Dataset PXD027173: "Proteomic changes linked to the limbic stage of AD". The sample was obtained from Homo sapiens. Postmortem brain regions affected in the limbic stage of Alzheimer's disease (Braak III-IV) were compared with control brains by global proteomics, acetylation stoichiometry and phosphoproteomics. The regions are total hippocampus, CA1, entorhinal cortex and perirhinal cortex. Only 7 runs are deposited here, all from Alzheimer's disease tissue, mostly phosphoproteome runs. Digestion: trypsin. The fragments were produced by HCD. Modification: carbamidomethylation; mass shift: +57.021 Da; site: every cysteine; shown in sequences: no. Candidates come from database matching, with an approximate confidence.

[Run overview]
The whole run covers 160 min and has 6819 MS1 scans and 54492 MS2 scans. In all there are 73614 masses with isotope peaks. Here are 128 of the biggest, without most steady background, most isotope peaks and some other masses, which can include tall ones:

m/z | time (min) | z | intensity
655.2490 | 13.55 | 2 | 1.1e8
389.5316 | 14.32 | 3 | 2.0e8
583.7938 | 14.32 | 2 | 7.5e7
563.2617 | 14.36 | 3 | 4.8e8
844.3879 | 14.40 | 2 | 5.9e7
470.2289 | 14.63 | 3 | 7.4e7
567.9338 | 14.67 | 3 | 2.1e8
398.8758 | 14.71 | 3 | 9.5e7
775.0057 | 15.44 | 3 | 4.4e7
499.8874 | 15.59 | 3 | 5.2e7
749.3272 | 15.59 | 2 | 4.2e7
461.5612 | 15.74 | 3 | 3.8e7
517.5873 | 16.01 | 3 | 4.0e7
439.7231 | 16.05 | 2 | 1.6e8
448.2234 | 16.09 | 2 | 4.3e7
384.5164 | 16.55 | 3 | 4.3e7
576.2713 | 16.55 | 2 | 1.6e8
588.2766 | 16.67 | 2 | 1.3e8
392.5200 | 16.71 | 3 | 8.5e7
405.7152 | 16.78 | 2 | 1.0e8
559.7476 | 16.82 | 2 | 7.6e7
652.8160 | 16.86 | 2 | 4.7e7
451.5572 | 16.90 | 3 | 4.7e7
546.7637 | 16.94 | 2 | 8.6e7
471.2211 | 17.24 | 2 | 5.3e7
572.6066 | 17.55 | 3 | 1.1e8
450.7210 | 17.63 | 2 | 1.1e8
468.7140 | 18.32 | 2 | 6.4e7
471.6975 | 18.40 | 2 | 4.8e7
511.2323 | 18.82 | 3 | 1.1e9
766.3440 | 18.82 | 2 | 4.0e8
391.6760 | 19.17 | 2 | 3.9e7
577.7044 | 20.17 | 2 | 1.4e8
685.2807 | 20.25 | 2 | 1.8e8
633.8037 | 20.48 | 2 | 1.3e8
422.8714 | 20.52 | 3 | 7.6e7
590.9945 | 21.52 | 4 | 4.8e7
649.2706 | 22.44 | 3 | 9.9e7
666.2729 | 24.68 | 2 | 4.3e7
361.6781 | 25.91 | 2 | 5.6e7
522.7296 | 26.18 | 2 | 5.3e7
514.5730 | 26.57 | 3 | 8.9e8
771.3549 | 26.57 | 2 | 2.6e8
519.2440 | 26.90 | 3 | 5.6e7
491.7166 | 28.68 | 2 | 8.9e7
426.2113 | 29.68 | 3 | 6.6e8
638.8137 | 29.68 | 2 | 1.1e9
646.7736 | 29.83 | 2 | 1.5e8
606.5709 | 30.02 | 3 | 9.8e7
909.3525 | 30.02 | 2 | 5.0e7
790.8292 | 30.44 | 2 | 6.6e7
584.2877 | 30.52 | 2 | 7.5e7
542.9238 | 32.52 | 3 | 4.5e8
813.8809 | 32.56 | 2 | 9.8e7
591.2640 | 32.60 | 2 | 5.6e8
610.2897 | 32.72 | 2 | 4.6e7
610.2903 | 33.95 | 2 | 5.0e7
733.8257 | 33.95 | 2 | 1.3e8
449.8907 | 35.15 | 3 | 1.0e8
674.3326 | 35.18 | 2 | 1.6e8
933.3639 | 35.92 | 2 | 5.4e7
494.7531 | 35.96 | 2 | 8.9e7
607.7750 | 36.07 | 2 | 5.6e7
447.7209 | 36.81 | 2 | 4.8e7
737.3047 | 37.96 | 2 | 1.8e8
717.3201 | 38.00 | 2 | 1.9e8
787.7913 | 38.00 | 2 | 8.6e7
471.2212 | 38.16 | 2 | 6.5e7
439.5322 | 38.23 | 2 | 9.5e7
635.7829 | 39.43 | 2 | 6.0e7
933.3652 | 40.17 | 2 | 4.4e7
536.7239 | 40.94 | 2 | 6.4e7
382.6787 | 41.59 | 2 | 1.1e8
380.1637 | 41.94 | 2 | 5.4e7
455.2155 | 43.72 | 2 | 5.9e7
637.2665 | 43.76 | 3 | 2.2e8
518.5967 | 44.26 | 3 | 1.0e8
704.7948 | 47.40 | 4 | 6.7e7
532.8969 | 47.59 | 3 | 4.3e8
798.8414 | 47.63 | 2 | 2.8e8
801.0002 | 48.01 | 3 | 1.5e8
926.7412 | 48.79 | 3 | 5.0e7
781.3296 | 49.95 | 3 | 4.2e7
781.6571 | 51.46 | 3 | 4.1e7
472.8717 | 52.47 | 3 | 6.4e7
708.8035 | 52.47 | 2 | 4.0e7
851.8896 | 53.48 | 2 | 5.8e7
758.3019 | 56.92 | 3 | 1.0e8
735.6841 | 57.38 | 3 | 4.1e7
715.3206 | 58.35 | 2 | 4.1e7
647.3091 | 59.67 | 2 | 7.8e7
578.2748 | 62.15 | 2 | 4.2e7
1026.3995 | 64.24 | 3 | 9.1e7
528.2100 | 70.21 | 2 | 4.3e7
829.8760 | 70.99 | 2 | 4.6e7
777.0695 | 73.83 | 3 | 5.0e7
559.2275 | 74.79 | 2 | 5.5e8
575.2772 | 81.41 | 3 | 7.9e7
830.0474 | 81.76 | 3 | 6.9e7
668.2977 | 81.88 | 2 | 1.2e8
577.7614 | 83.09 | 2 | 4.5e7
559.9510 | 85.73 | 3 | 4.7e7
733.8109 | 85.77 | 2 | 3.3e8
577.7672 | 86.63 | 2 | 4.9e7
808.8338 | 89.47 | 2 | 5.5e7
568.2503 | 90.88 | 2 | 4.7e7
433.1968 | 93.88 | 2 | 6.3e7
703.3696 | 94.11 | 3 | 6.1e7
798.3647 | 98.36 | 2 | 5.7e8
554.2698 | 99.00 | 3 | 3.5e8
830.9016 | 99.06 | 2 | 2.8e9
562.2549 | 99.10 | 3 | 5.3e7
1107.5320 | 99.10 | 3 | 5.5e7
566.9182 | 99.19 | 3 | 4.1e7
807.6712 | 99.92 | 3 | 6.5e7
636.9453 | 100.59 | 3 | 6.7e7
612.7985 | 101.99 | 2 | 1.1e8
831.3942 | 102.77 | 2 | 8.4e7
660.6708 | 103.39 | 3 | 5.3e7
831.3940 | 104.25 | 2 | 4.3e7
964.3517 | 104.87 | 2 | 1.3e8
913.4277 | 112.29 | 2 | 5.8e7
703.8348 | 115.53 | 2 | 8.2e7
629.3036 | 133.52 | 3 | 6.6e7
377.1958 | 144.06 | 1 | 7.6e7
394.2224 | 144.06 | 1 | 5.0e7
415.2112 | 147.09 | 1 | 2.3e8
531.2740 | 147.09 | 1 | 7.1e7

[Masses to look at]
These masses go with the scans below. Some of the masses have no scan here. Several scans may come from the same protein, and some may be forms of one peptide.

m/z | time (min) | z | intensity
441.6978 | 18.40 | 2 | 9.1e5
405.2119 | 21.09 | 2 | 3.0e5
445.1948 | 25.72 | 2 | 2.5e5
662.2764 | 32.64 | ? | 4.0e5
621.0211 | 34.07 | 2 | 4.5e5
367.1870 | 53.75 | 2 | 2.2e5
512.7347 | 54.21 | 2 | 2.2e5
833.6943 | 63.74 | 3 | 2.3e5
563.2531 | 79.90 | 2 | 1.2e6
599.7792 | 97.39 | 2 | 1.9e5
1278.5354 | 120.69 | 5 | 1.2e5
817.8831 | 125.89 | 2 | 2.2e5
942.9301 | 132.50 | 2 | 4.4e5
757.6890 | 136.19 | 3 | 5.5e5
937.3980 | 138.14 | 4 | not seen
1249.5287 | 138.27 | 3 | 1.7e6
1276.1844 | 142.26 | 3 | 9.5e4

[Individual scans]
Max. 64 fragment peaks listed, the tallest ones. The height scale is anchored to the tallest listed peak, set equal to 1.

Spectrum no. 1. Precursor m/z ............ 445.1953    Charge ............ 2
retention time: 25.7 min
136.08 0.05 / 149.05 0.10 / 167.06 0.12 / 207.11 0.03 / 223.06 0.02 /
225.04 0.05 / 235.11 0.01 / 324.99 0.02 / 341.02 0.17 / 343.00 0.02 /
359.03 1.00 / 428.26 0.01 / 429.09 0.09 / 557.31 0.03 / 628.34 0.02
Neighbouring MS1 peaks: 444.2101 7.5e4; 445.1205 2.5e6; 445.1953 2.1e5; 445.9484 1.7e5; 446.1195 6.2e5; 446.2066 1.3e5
Sequence: YAEAVT[+79.9663]R, 90%
What each peak is: {"immonium Y": 136.08, "y5-H3PO4+": 557.31, "a2+": 207.11, "y6-H3PO4+": 628.34, "b2+": 235.11, "y4-H3PO4+": 428.26}

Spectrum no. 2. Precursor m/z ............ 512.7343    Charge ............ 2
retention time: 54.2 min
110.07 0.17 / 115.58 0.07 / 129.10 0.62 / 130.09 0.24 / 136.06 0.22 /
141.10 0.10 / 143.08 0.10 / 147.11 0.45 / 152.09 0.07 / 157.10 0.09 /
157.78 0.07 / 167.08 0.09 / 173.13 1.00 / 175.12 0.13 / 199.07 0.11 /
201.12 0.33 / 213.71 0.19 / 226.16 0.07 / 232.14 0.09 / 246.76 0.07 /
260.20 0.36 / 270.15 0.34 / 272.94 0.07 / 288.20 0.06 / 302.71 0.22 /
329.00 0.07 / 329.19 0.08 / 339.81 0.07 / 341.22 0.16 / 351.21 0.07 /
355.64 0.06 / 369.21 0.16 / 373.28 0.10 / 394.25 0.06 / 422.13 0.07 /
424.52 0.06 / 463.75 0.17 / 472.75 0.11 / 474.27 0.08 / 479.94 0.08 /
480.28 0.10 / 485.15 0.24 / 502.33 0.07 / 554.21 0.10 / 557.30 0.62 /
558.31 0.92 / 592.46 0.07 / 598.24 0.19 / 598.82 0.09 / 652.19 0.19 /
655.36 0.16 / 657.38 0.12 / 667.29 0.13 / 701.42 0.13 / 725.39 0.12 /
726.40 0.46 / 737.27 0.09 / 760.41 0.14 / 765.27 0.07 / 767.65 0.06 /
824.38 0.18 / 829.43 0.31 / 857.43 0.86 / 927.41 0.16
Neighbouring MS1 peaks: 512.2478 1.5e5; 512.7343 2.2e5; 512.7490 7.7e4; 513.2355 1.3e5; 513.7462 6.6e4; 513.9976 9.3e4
Sequence: PS[+79.9663]EEEIIK, 99%
What each peak is: {"y1-H2O+": 129.10, "y1+": 147.11, "y2+": 260.20, "y7-H3PO4+": 829.43, "y1-NH3+": 130.09, "b5+": 652.19, "p-H3PO4++": 463.75, "y7+": 927.41, "y6+": 760.41, "b6-H3PO4+": 667.29, "b5-H3PO4+": 554.21, "y3+": 373.28, "b2-H3PO4+": 167.08, "a6+": 737.27, "y4+": 502.33, "b6+": 765.27}

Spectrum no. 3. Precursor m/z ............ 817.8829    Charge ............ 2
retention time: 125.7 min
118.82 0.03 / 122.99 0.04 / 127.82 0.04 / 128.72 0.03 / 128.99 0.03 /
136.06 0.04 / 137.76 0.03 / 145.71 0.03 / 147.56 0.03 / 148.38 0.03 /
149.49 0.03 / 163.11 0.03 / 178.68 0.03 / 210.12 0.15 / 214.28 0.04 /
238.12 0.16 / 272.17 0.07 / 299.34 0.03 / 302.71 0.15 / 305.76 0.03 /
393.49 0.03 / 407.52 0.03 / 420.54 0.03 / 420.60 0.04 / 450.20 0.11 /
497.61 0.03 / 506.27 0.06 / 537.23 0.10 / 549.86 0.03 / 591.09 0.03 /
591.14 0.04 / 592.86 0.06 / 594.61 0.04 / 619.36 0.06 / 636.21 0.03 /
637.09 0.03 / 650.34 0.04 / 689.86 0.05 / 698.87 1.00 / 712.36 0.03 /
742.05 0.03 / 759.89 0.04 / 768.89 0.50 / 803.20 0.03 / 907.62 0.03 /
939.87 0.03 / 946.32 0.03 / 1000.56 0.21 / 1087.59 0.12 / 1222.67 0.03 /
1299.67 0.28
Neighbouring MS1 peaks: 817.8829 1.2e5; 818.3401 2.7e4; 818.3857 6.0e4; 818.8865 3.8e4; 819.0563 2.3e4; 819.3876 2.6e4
Sequence: GT[+79.9663]PPDSPGNLLSFPR, 99%
What each peak is: {"y13++": 698.87, "p-H3PO4++": 768.89, "y12+": 1299.67, "y9+": 1000.56, "b3-H3PO4+": 238.12, "y10+": 1087.59, "b5-H3PO4+": 450.20, "b6-H3PO4+": 537.23, "y2+": 272.17, "y4+": 506.27, "y5+": 619.36, "y13-H2O++": 689.86, "y12++": 650.34}

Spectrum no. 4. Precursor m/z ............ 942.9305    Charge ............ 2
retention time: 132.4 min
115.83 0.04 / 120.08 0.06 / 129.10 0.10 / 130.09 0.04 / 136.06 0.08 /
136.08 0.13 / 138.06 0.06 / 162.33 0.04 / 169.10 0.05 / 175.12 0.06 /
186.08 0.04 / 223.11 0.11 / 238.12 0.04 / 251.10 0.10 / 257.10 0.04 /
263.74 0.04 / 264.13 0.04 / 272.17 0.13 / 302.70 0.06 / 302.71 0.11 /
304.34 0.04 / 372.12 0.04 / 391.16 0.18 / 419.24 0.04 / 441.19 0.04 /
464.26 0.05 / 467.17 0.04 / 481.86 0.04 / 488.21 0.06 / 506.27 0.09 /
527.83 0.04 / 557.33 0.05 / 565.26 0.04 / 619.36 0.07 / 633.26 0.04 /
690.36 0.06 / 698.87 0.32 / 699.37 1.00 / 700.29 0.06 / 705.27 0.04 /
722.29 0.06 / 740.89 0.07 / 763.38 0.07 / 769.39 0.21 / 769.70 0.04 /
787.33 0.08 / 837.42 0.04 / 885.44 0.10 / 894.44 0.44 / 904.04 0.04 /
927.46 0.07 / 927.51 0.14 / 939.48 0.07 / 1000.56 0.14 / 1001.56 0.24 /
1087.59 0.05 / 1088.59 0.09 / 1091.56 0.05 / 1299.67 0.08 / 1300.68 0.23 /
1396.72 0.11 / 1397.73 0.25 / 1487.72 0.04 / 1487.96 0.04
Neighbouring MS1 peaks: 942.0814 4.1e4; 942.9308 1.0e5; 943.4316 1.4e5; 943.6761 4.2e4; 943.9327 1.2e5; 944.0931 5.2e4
Relative to scan 3, this peptide measures about 250.10 Da heavier. The peaks in common include that scan's y2+, y4+, y5+, y9+, y10+, y12+ and y13++.
Sequence: SYGT[+79.9663]PPDSPGNLLSFPR, 95%
What each peak is: {"y13++": 698.87, "b4-H3PO4+": 391.16, "y9+": 1000.56, "y2+": 272.17, "immonium Y": 136.08, "y13+": 1396.72, "a2+": 223.11, "b2+": 251.10, "y4+": 506.27, "y12+": 1299.67, "b8-H3PO4+": 787.33, "y5+": 619.36, "y1+": 175.12, "b5-H3PO4+": 488.21, "immonium F": 120.08, "b7-H3PO4+": 700.29, "y10+": 1087.59, "y3+": 419.24}

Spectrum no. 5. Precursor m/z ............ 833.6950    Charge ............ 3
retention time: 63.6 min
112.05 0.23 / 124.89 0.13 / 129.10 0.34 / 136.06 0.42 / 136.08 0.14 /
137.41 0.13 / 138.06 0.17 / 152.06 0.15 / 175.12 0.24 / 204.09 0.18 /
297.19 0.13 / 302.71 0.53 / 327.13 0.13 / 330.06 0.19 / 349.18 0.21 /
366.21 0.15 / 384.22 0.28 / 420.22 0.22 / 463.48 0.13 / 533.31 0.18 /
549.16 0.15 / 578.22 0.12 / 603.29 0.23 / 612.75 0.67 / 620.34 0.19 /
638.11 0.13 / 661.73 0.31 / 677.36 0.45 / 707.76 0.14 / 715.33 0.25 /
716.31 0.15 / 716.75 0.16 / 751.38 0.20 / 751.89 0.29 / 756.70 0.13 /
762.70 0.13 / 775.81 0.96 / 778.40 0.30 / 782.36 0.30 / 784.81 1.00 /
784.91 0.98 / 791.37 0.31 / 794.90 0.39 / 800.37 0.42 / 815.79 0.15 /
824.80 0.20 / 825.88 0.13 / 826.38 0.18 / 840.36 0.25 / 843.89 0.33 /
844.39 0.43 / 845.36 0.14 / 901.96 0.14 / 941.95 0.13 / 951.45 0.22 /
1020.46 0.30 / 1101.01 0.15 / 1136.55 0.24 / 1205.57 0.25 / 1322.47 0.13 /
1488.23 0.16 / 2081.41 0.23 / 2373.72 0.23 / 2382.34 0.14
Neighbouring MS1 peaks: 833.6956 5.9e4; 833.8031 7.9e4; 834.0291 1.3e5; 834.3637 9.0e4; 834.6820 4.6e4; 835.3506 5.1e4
Sequence: S[+79.9663]NSTETLSPAKS[+79.9663]PSSSTGSIASSR, 60% or SNS[+79.9663]TETLSPAKS[+79.9663]PSSSTGSIASSR, 15% or SNST[+79.9663]ETLSPAKS[+79.9663]PSSSTGSIASSR, 5%
What each peak is (first sequence): {"y7+": 677.36, "y17++ M+1": 844.39, "y16++": 800.37, "y17-H3PO4++": 794.90, "y17++": 843.89, "y16-H2O++": 791.37, "y8+": 778.40, "y16-H3PO4++ M+1": 751.89, "internal SPAK": 384.22, "b7-H3PO4+": 715.33, "y13-H3PO4+": 1205.57, "y12+": 1136.55, "y1+": 175.12, "y13-H3PO4++": 603.29, "y4+": 420.22, "y3+": 349.18, "y16-H3PO4++": 751.38, "y6+": 620.34, "y5+": 533.31, "y22-NH3++": 1101.01, "y19-H3PO4++": 901.96, "y19-H2O++": 941.95, "internal PAK": 297.19}

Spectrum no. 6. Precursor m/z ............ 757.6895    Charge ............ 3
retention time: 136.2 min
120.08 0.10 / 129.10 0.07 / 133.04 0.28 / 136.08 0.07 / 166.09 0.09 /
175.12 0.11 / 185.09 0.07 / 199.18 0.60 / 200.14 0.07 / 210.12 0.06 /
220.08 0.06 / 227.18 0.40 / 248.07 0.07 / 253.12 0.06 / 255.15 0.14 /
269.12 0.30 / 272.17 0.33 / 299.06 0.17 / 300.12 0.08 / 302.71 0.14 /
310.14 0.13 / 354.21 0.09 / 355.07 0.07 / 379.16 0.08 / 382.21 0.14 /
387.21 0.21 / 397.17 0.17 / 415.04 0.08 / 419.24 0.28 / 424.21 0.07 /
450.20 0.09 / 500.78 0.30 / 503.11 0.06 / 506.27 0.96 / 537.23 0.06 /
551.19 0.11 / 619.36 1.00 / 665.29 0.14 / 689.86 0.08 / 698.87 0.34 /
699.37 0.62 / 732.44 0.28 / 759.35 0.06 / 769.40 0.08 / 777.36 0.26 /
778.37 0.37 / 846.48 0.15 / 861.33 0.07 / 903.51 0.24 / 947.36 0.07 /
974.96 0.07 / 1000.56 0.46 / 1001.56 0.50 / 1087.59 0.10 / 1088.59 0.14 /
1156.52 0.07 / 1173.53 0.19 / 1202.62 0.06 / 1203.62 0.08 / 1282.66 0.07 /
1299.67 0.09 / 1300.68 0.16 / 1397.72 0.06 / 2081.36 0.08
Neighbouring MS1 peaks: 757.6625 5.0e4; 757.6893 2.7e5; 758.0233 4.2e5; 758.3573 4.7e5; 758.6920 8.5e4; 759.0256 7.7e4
Compared with scan 4, the neutral mass is about 386.20 Da heavier. Recurring here: scan 4's y2+, y3+, y4+, y5+, y9+, y10+, y12+ and y13++.
Sequence: LLCSYGT[+79.9663]PPDSPGNLLSFPR, 75% or LLCS[+79.9663]YGTPPDSPGNLLSFPR, 25%
What each peak is (first sequence): {"y5+": 619.36, "y4+": 506.27, "a2+": 199.18, "y9+ M+1": 1001.56, "y9+": 1000.56, "b2+": 227.18, "y13++": 698.87, "y2+": 272.17, "internal PGN": 269.12, "y9++": 500.78, "y3+": 419.24, "immonium C(cam)": 133.04, "y6+": 732.44, "b7-H3PO4+": 777.36, "y8+": 903.51, "b3+": 387.21, "b11-H3PO4+": 1173.53, "internal PPDS": 397.17, "y7+": 846.48, "y2-NH3+": 255.15, "internal PGNL": 382.21, "internal PPD": 310.14, "y1+": 175.12, "y10+": 1087.59, "immonium F": 120.08, "y12+": 1299.67, "y11+ M+1": 1203.62, "internal PDS": 300.12, "y13-H2O++": 689.86, "internal CS": 248.07, "y12-NH3+": 1282.66, "immonium Y": 136.08, "internal SP": 185.09, "y3++": 210.12, "internal CS-CO": 220.08, "y11+": 1202.62}

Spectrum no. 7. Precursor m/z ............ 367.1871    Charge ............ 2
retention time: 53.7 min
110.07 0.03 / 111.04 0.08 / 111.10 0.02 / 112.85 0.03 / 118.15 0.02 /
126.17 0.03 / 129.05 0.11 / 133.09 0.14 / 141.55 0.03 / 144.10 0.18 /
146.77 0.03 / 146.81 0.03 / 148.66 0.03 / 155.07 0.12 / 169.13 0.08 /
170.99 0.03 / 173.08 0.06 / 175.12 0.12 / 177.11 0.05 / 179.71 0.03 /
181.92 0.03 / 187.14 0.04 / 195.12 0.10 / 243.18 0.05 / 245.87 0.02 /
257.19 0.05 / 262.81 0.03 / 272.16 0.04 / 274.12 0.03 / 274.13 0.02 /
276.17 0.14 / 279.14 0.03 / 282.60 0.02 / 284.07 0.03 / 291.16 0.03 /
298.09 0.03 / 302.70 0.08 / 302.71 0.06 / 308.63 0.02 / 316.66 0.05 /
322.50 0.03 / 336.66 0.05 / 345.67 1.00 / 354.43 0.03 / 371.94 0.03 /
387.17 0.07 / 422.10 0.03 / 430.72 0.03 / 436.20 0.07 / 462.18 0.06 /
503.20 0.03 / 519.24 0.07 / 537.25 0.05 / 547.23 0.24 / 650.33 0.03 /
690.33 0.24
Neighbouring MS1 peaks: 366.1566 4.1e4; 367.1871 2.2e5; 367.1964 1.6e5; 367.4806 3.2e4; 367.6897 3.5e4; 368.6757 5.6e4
Sequence: GTPMATR, 90%
What each peak is: {"y2+": 276.17, "y1+": 175.12, "b4+": 387.17, "y5-H2O++": 279.14}

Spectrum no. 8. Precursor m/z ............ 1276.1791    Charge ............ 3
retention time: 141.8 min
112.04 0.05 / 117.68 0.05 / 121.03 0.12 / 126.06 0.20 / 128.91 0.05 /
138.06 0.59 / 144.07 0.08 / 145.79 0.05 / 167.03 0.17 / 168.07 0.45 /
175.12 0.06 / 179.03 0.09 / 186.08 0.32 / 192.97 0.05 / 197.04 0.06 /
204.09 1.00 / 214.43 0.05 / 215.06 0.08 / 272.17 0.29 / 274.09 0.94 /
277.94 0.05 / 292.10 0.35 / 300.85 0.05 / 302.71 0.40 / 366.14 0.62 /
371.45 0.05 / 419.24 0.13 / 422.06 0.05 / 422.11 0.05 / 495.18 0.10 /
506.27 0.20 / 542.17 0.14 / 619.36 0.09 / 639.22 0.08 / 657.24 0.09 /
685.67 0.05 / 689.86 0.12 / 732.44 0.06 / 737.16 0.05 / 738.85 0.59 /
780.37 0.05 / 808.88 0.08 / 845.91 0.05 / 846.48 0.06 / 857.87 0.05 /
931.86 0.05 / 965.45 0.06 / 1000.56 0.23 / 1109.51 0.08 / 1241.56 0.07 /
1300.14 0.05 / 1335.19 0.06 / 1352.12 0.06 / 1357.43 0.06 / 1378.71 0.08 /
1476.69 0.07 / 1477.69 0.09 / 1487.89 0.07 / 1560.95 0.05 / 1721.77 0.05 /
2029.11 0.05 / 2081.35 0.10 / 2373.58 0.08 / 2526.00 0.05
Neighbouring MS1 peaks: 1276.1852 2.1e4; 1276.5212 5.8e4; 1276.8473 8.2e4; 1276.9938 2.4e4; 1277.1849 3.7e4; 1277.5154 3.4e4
Compared with scan 4, this peptide measures about 1941.67 Da heavier. Shared peaks include that scan's y1+, y2+, y3+, y4+, y5+ and y9+.
Sequence: AEDEECENDGVGGNLLCSYGT[+79.9663]PPDS[+79.9663]PGNLLSFPR, 85%
What each peak is: {"y13++": 738.85, "y2+": 272.17, "y9+": 1000.56, "y4+": 506.27, "y3+": 419.24, "y13-H3PO4++": 689.86, "y5+": 619.36, "y13+ M+1": 1477.69, "y13-H3PO4+": 1378.71, "y15-H3PO4++": 808.88, "y13+": 1476.69, "y1+": 175.12, "y7+": 846.48, "y6+": 732.44, "y14-H3PO4++": 780.37, "y15++": 857.87}

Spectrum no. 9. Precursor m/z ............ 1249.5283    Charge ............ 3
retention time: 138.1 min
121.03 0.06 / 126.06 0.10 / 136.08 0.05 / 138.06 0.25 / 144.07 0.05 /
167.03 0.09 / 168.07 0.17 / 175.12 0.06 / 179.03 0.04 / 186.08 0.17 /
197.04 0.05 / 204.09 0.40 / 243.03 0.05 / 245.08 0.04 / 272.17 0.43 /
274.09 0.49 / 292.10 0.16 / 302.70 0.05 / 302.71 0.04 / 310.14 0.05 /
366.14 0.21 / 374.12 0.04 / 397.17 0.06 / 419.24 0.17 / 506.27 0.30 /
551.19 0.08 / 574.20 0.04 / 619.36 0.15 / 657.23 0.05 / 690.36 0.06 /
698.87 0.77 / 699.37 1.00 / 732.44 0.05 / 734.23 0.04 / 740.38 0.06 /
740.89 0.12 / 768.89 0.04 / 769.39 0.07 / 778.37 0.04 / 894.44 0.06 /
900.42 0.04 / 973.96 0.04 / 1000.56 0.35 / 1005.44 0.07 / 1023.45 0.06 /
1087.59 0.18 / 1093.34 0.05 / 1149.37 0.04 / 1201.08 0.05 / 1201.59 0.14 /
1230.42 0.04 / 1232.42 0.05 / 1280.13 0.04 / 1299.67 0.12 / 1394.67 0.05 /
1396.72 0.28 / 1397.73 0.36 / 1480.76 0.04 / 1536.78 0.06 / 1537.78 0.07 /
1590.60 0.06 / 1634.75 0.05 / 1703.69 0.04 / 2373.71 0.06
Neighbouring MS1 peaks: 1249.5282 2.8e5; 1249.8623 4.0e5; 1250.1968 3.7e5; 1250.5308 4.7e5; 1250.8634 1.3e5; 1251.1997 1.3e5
Compared with scan 8, the neutral mass is about 79.95 Da lighter. The peaks in common include that scan's y1+, y2+, y3+, y4+, y5+, y6+ and y9+. Shifted by that mass, divided by the ion's charge: scan 8's y13+ to 1396.72, y13++ to 698.87.
Sequence: AEDEECENDGVGGNLLCSYGT[+79.9663]PPDSPGNLLSFPR, 99%
What each peak is: {"y13++ M+1": 699.37, "y13++": 698.87, "y2+": 272.17, "y13+ M+1": 1397.73, "y9+": 1000.56, "y4+": 506.27, "y13+": 1396.72, "y10+": 1087.59, "y3+": 419.24, "y5+": 619.36, "y12+": 1299.67, "y15-H3PO4++ M+1": 769.39, "y15-H3PO4+ M+1": 1537.78, "internal PPDS": 397.17, "y1+": 175.12, "y15-H3PO4+": 1536.78, "y14-H3PO4++": 740.38, "y13-NH3++": 690.36, "immonium Y": 136.08, "y6+": 732.44, "y23-H3PO4++": 1201.08, "internal PPD": 310.14, "y15+": 1634.75, "y18-H3PO4++": 973.96, "b5+": 574.20, "b6+": 734.23, "b10+": 1149.37, "internal ED": 245.08, "b11-H2O+": 1230.42, "internal EDE": 374.12, "y15-H3PO4++": 768.89}

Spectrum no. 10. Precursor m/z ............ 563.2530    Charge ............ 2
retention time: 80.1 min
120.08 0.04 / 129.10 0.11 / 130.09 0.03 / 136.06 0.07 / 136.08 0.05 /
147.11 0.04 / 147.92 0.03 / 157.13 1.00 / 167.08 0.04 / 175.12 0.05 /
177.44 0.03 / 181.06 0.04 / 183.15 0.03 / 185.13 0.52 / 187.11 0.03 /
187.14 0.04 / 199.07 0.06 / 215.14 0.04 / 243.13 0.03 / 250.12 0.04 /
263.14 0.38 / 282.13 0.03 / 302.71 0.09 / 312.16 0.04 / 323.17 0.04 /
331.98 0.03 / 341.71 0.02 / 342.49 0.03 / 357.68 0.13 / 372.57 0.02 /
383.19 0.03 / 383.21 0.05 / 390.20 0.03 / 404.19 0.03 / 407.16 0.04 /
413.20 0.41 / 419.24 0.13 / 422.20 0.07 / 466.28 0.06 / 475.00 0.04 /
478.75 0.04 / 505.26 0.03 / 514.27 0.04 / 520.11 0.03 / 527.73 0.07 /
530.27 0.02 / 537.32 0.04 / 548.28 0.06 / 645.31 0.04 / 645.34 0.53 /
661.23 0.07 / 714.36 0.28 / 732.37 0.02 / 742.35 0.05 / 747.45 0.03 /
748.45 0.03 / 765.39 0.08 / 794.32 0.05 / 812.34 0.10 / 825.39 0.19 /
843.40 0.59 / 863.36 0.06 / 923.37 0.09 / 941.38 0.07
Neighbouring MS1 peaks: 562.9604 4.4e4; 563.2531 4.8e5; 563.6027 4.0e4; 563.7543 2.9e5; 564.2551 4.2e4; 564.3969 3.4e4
Sequence: ALES[+79.9663]PERPF, 99%
What each peak is: {"a2+": 157.13, "y7-H3PO4+": 843.40, "y5+": 645.34, "b2+": 185.13, "y2+": 263.14, "y6-H3PO4+": 714.36, "y6-H3PO4++": 357.68, "y3+": 419.24, "y6+": 812.34, "y7-H2O+": 923.37, "b7-H3PO4+": 765.39, "y7-H3PO4++": 422.20, "y8++": 527.73, "y7+": 941.38, "y4+": 548.28, "b7+": 863.36, "y6-H2O+": 794.32, "internal PER": 383.21, "y5++": 323.17, "internal LE-CO": 215.14, "y8-H3PO4++": 478.75, "immonium F": 120.08, "p-H3PO4++": 514.27, "b4-H3PO4+": 383.19, "internal LE": 243.13, "y4-H2O+": 530.27}

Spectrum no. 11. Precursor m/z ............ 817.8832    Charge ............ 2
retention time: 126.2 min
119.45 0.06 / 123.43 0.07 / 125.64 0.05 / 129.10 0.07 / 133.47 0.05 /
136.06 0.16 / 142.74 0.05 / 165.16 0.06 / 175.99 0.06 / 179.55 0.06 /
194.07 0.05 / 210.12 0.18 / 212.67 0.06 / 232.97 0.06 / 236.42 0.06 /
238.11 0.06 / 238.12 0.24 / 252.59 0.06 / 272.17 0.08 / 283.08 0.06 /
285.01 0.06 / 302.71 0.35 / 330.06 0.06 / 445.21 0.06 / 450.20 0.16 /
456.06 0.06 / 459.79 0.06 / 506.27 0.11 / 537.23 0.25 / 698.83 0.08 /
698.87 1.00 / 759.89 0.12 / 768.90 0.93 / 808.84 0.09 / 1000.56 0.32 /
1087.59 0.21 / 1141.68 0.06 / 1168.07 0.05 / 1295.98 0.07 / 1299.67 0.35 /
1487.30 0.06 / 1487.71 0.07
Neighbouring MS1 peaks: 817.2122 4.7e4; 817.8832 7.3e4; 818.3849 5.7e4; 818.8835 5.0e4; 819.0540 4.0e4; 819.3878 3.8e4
Same precursor as scan 3. Shared peaks include that scan's y2+, y4+, y9+, y10+, y12+ and y13++.
Sequence: GT[+79.9663]PPDSPGNLLSFPR, 90%
What each peak is: {"y13++": 698.87, "p-H3PO4++": 768.90, "y12+": 1299.67, "y9+": 1000.56, "b6-H3PO4+": 537.23, "b3-H3PO4+": 238.12, "y10+": 1087.59, "b5-H3PO4+": 450.20, "y4+": 506.27, "y2+": 272.17}

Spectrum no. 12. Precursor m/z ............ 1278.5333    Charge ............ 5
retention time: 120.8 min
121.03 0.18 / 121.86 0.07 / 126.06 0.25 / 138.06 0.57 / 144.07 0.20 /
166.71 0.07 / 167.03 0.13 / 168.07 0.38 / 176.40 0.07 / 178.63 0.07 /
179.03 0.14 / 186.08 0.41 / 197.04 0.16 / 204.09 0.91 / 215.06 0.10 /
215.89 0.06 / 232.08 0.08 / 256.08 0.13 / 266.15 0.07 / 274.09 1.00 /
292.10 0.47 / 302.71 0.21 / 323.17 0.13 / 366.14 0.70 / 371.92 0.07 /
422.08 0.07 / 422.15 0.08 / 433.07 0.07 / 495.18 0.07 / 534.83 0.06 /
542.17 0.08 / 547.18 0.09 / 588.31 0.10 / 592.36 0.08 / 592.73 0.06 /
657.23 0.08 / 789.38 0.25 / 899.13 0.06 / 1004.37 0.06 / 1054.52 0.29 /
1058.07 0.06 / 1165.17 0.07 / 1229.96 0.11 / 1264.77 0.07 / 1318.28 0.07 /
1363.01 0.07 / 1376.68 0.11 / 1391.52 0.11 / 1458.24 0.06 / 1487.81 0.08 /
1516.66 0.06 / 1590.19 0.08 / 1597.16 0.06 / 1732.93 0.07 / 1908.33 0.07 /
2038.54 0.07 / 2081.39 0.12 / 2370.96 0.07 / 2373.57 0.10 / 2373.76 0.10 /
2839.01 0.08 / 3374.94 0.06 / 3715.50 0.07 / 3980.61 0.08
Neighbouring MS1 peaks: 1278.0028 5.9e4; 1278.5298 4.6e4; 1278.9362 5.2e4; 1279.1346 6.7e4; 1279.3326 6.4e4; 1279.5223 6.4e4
Sequence: none found

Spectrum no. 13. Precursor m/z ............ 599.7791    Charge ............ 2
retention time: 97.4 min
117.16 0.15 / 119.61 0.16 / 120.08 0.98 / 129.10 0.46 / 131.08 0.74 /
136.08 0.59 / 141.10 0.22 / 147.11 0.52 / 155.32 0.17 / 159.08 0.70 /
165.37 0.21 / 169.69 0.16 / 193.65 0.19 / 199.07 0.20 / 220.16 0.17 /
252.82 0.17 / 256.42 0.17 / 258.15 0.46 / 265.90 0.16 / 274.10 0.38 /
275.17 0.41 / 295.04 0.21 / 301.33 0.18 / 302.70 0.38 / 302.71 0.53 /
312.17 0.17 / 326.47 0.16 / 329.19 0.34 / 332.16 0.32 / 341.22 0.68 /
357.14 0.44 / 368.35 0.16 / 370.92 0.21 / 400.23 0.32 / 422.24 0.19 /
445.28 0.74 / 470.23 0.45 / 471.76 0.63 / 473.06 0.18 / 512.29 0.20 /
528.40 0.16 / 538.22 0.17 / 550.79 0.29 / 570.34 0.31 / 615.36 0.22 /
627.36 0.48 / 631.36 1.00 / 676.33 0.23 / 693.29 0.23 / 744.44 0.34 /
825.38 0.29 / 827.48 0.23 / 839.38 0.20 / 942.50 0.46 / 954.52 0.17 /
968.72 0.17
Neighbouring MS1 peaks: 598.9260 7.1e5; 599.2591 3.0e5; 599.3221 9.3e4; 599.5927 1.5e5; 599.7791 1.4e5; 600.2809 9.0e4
Sequence: SADT[+79.9663]LWGIQK, 99%
What each peak is: {"y5+": 631.36, "a2+": 131.08, "y4+": 445.28, "b2+": 159.08, "y8-H3PO4++": 471.76, "y1+": 147.11, "y1-H2O+": 129.10, "y8-H3PO4+": 942.50, "y2-NH3+": 258.15, "b5-H3PO4+": 470.23, "b4-H3PO4+": 357.14, "y2+": 275.17, "b3+": 274.10, "y6+": 744.44, "p-H3PO4++": 550.79, "y7-H3PO4+": 827.48}

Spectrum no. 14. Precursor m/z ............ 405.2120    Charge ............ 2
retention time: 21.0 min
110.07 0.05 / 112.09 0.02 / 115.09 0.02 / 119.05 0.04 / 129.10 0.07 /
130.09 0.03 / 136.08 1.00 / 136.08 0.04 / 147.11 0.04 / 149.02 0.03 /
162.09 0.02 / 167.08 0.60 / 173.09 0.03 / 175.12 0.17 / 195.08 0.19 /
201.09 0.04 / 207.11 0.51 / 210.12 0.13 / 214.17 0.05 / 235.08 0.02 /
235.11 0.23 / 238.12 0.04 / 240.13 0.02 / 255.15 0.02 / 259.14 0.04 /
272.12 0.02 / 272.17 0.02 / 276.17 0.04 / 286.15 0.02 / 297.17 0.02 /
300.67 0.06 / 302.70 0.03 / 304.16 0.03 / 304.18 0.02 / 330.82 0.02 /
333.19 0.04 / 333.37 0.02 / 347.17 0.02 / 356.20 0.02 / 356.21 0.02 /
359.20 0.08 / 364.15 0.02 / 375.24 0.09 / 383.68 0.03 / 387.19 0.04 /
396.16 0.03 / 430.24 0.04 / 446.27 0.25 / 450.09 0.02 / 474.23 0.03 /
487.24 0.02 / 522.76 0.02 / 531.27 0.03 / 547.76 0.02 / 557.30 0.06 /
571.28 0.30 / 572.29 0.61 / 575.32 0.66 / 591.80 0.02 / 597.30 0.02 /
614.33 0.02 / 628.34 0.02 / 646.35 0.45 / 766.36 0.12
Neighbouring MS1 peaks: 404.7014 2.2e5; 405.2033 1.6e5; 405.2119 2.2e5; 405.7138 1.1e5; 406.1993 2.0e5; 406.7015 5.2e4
Sequence: YAEAVTR, 99%
What each peak is: {"immonium Y": 136.08, "y5+": 575.32, "a2+": 207.11, "y6+": 646.35, "y4+": 446.27, "b2+": 235.11, "y1+": 175.12, "y3+": 375.24, "y5-H2O+": 557.30, "internal AE": 201.09, "y2+": 276.17, "y2-NH3+": 259.14, "internal AE-CO": 173.09, "b3+": 364.15, "internal AEA": 272.12, "y6-H2O+": 628.34, "immonium R-NH3": 112.09}

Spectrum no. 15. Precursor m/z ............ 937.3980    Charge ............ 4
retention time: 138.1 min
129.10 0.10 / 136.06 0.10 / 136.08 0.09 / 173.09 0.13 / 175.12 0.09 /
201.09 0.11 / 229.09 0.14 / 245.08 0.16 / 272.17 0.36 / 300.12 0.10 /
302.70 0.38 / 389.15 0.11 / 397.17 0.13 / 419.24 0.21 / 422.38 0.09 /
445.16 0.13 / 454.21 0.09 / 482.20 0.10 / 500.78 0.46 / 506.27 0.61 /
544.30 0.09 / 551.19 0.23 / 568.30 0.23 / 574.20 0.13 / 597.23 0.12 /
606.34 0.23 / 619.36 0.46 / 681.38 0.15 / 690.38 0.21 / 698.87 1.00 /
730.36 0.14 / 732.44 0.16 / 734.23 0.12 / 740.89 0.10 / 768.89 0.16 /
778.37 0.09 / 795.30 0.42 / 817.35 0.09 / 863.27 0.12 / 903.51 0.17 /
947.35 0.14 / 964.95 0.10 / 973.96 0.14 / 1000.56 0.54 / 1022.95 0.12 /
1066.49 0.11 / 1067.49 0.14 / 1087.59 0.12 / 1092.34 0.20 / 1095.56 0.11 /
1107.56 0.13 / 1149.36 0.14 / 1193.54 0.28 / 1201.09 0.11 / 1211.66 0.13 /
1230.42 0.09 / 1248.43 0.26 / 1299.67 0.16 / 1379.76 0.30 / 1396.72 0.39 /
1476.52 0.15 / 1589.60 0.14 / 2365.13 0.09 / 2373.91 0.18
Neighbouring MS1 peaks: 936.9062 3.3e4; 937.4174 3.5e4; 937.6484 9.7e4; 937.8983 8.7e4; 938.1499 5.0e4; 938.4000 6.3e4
Same neutral mass as scan 9, at another charge and at about the same time. Shared peaks include that scan's y4+, y5+, y6+, y9+, y10+, y12+, y13+ and y13++.
Sequence: AEDEECENDGVGGNLLCSYGT[+79.9663]PPDSPGNLLSFPR, 90% or AEDEECENDGVGGNLLCS[+79.9663]YGTPPDSPGNLLSFPR, 10%
What each peak is (first sequence): {"y13++": 698.87, "y4+": 506.27, "y9+": 1000.56, "y9++": 500.78, "y5+": 619.36, "y13+": 1396.72, "y2+": 272.17, "b11+": 1248.43, "y3+": 419.24, "b9+": 1092.34, "y8+": 903.51, "y6+": 732.44, "y15-H3PO4++": 768.89, "internal ED": 245.08, "y12+": 1299.67, "b14+": 1476.52, "b10+": 1149.36, "internal GGN": 229.09, "y18-H3PO4++": 973.96, "b15+": 1589.60, "b5+": 574.20, "a2+": 173.09, "internal PPDS": 397.17, "b4+": 445.16, "b7+": 863.27, "y10+": 1087.59, "b6+": 734.23, "y18++": 1022.95, "y23-H3PO4++": 1201.09, "b2+": 201.09, "internal PDS": 300.12, "b11-H2O+": 1230.42, "y10++": 544.30, "immonium Y": 136.08, "y1+": 175.12}

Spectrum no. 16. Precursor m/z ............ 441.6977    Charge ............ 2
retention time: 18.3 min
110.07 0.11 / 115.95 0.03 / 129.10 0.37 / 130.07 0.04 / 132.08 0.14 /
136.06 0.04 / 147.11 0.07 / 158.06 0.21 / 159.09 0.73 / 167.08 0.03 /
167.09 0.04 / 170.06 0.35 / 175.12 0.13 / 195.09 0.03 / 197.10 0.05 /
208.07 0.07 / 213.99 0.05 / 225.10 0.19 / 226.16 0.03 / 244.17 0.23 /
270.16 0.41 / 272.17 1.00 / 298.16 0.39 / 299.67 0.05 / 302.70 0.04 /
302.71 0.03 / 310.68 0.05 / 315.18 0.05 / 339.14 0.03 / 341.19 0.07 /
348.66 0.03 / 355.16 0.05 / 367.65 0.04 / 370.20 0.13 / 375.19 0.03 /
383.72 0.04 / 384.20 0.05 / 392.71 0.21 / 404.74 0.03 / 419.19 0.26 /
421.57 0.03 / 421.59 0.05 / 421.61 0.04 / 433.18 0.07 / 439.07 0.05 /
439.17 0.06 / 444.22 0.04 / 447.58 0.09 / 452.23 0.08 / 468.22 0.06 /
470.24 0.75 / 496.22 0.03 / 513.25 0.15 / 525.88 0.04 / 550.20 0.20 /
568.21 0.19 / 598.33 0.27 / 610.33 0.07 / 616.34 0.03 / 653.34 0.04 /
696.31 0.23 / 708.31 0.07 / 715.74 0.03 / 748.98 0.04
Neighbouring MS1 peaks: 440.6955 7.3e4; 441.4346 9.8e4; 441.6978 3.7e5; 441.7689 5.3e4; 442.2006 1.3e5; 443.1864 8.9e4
Sequence: unidentified

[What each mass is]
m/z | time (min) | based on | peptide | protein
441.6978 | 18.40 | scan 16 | no label | -
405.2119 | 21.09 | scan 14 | YAEAVTR | PGK1
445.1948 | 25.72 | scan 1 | YAEAVT[+79.9663]R | PGK1
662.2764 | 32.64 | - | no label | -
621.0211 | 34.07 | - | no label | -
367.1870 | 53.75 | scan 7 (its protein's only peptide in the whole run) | GTPMATR | NUP133 (rests on one peptide)
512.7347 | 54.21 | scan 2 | PS[+79.9663]EEEIIK | PEA15
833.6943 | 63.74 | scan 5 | S[+79.9663]NSTETLSPAKS[+79.9663]PSSSTGSIASSR (uncertain) | ADAM22, if the peptide is right
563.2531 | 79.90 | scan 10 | ALES[+79.9663]PERPF | PGK1
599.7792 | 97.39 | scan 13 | SADT[+79.9663]LWGIQK | LDHA
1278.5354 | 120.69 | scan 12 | no label | -
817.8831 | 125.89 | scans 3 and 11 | GT[+79.9663]PPDSPGNLLSFPR | PIP4K2B
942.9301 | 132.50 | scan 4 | SYGT[+79.9663]PPDSPGNLLSFPR | PIP4K2B
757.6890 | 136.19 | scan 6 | LLCSYGT[+79.9663]PPDSPGNLLSFPR (site uncertain) | PIP4K2B
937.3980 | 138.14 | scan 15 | AEDEECENDGVGGNLLCSYGT[+79.9663]PPDSPGNLLSFPR (site uncertain) | PIP4K2B
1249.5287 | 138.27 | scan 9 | AEDEECENDGVGGNLLCSYGT[+79.9663]PPDSPGNLLSFPR | PIP4K2B
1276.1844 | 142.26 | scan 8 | AEDEECENDGVGGNLLCSYGT[+79.9663]PPDS[+79.9663]PGNLLSFPR | PIP4K2B

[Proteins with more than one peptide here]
- Scans 1, 10 and 14: 2 peptides of Phosphoglycerate kinase 1 (PGK1, P00558). These scans cover residues 200-208 and 324-330 of its 417 residues.
- Scans 3, 4, 6, 8, 9, 11 and 15: 4 peptides of Phosphatidylinositol 5-phosphate 4-kinase type-2 beta (PIP4K2B, P78356). These scans cover residues 302-335 of its 416 residues.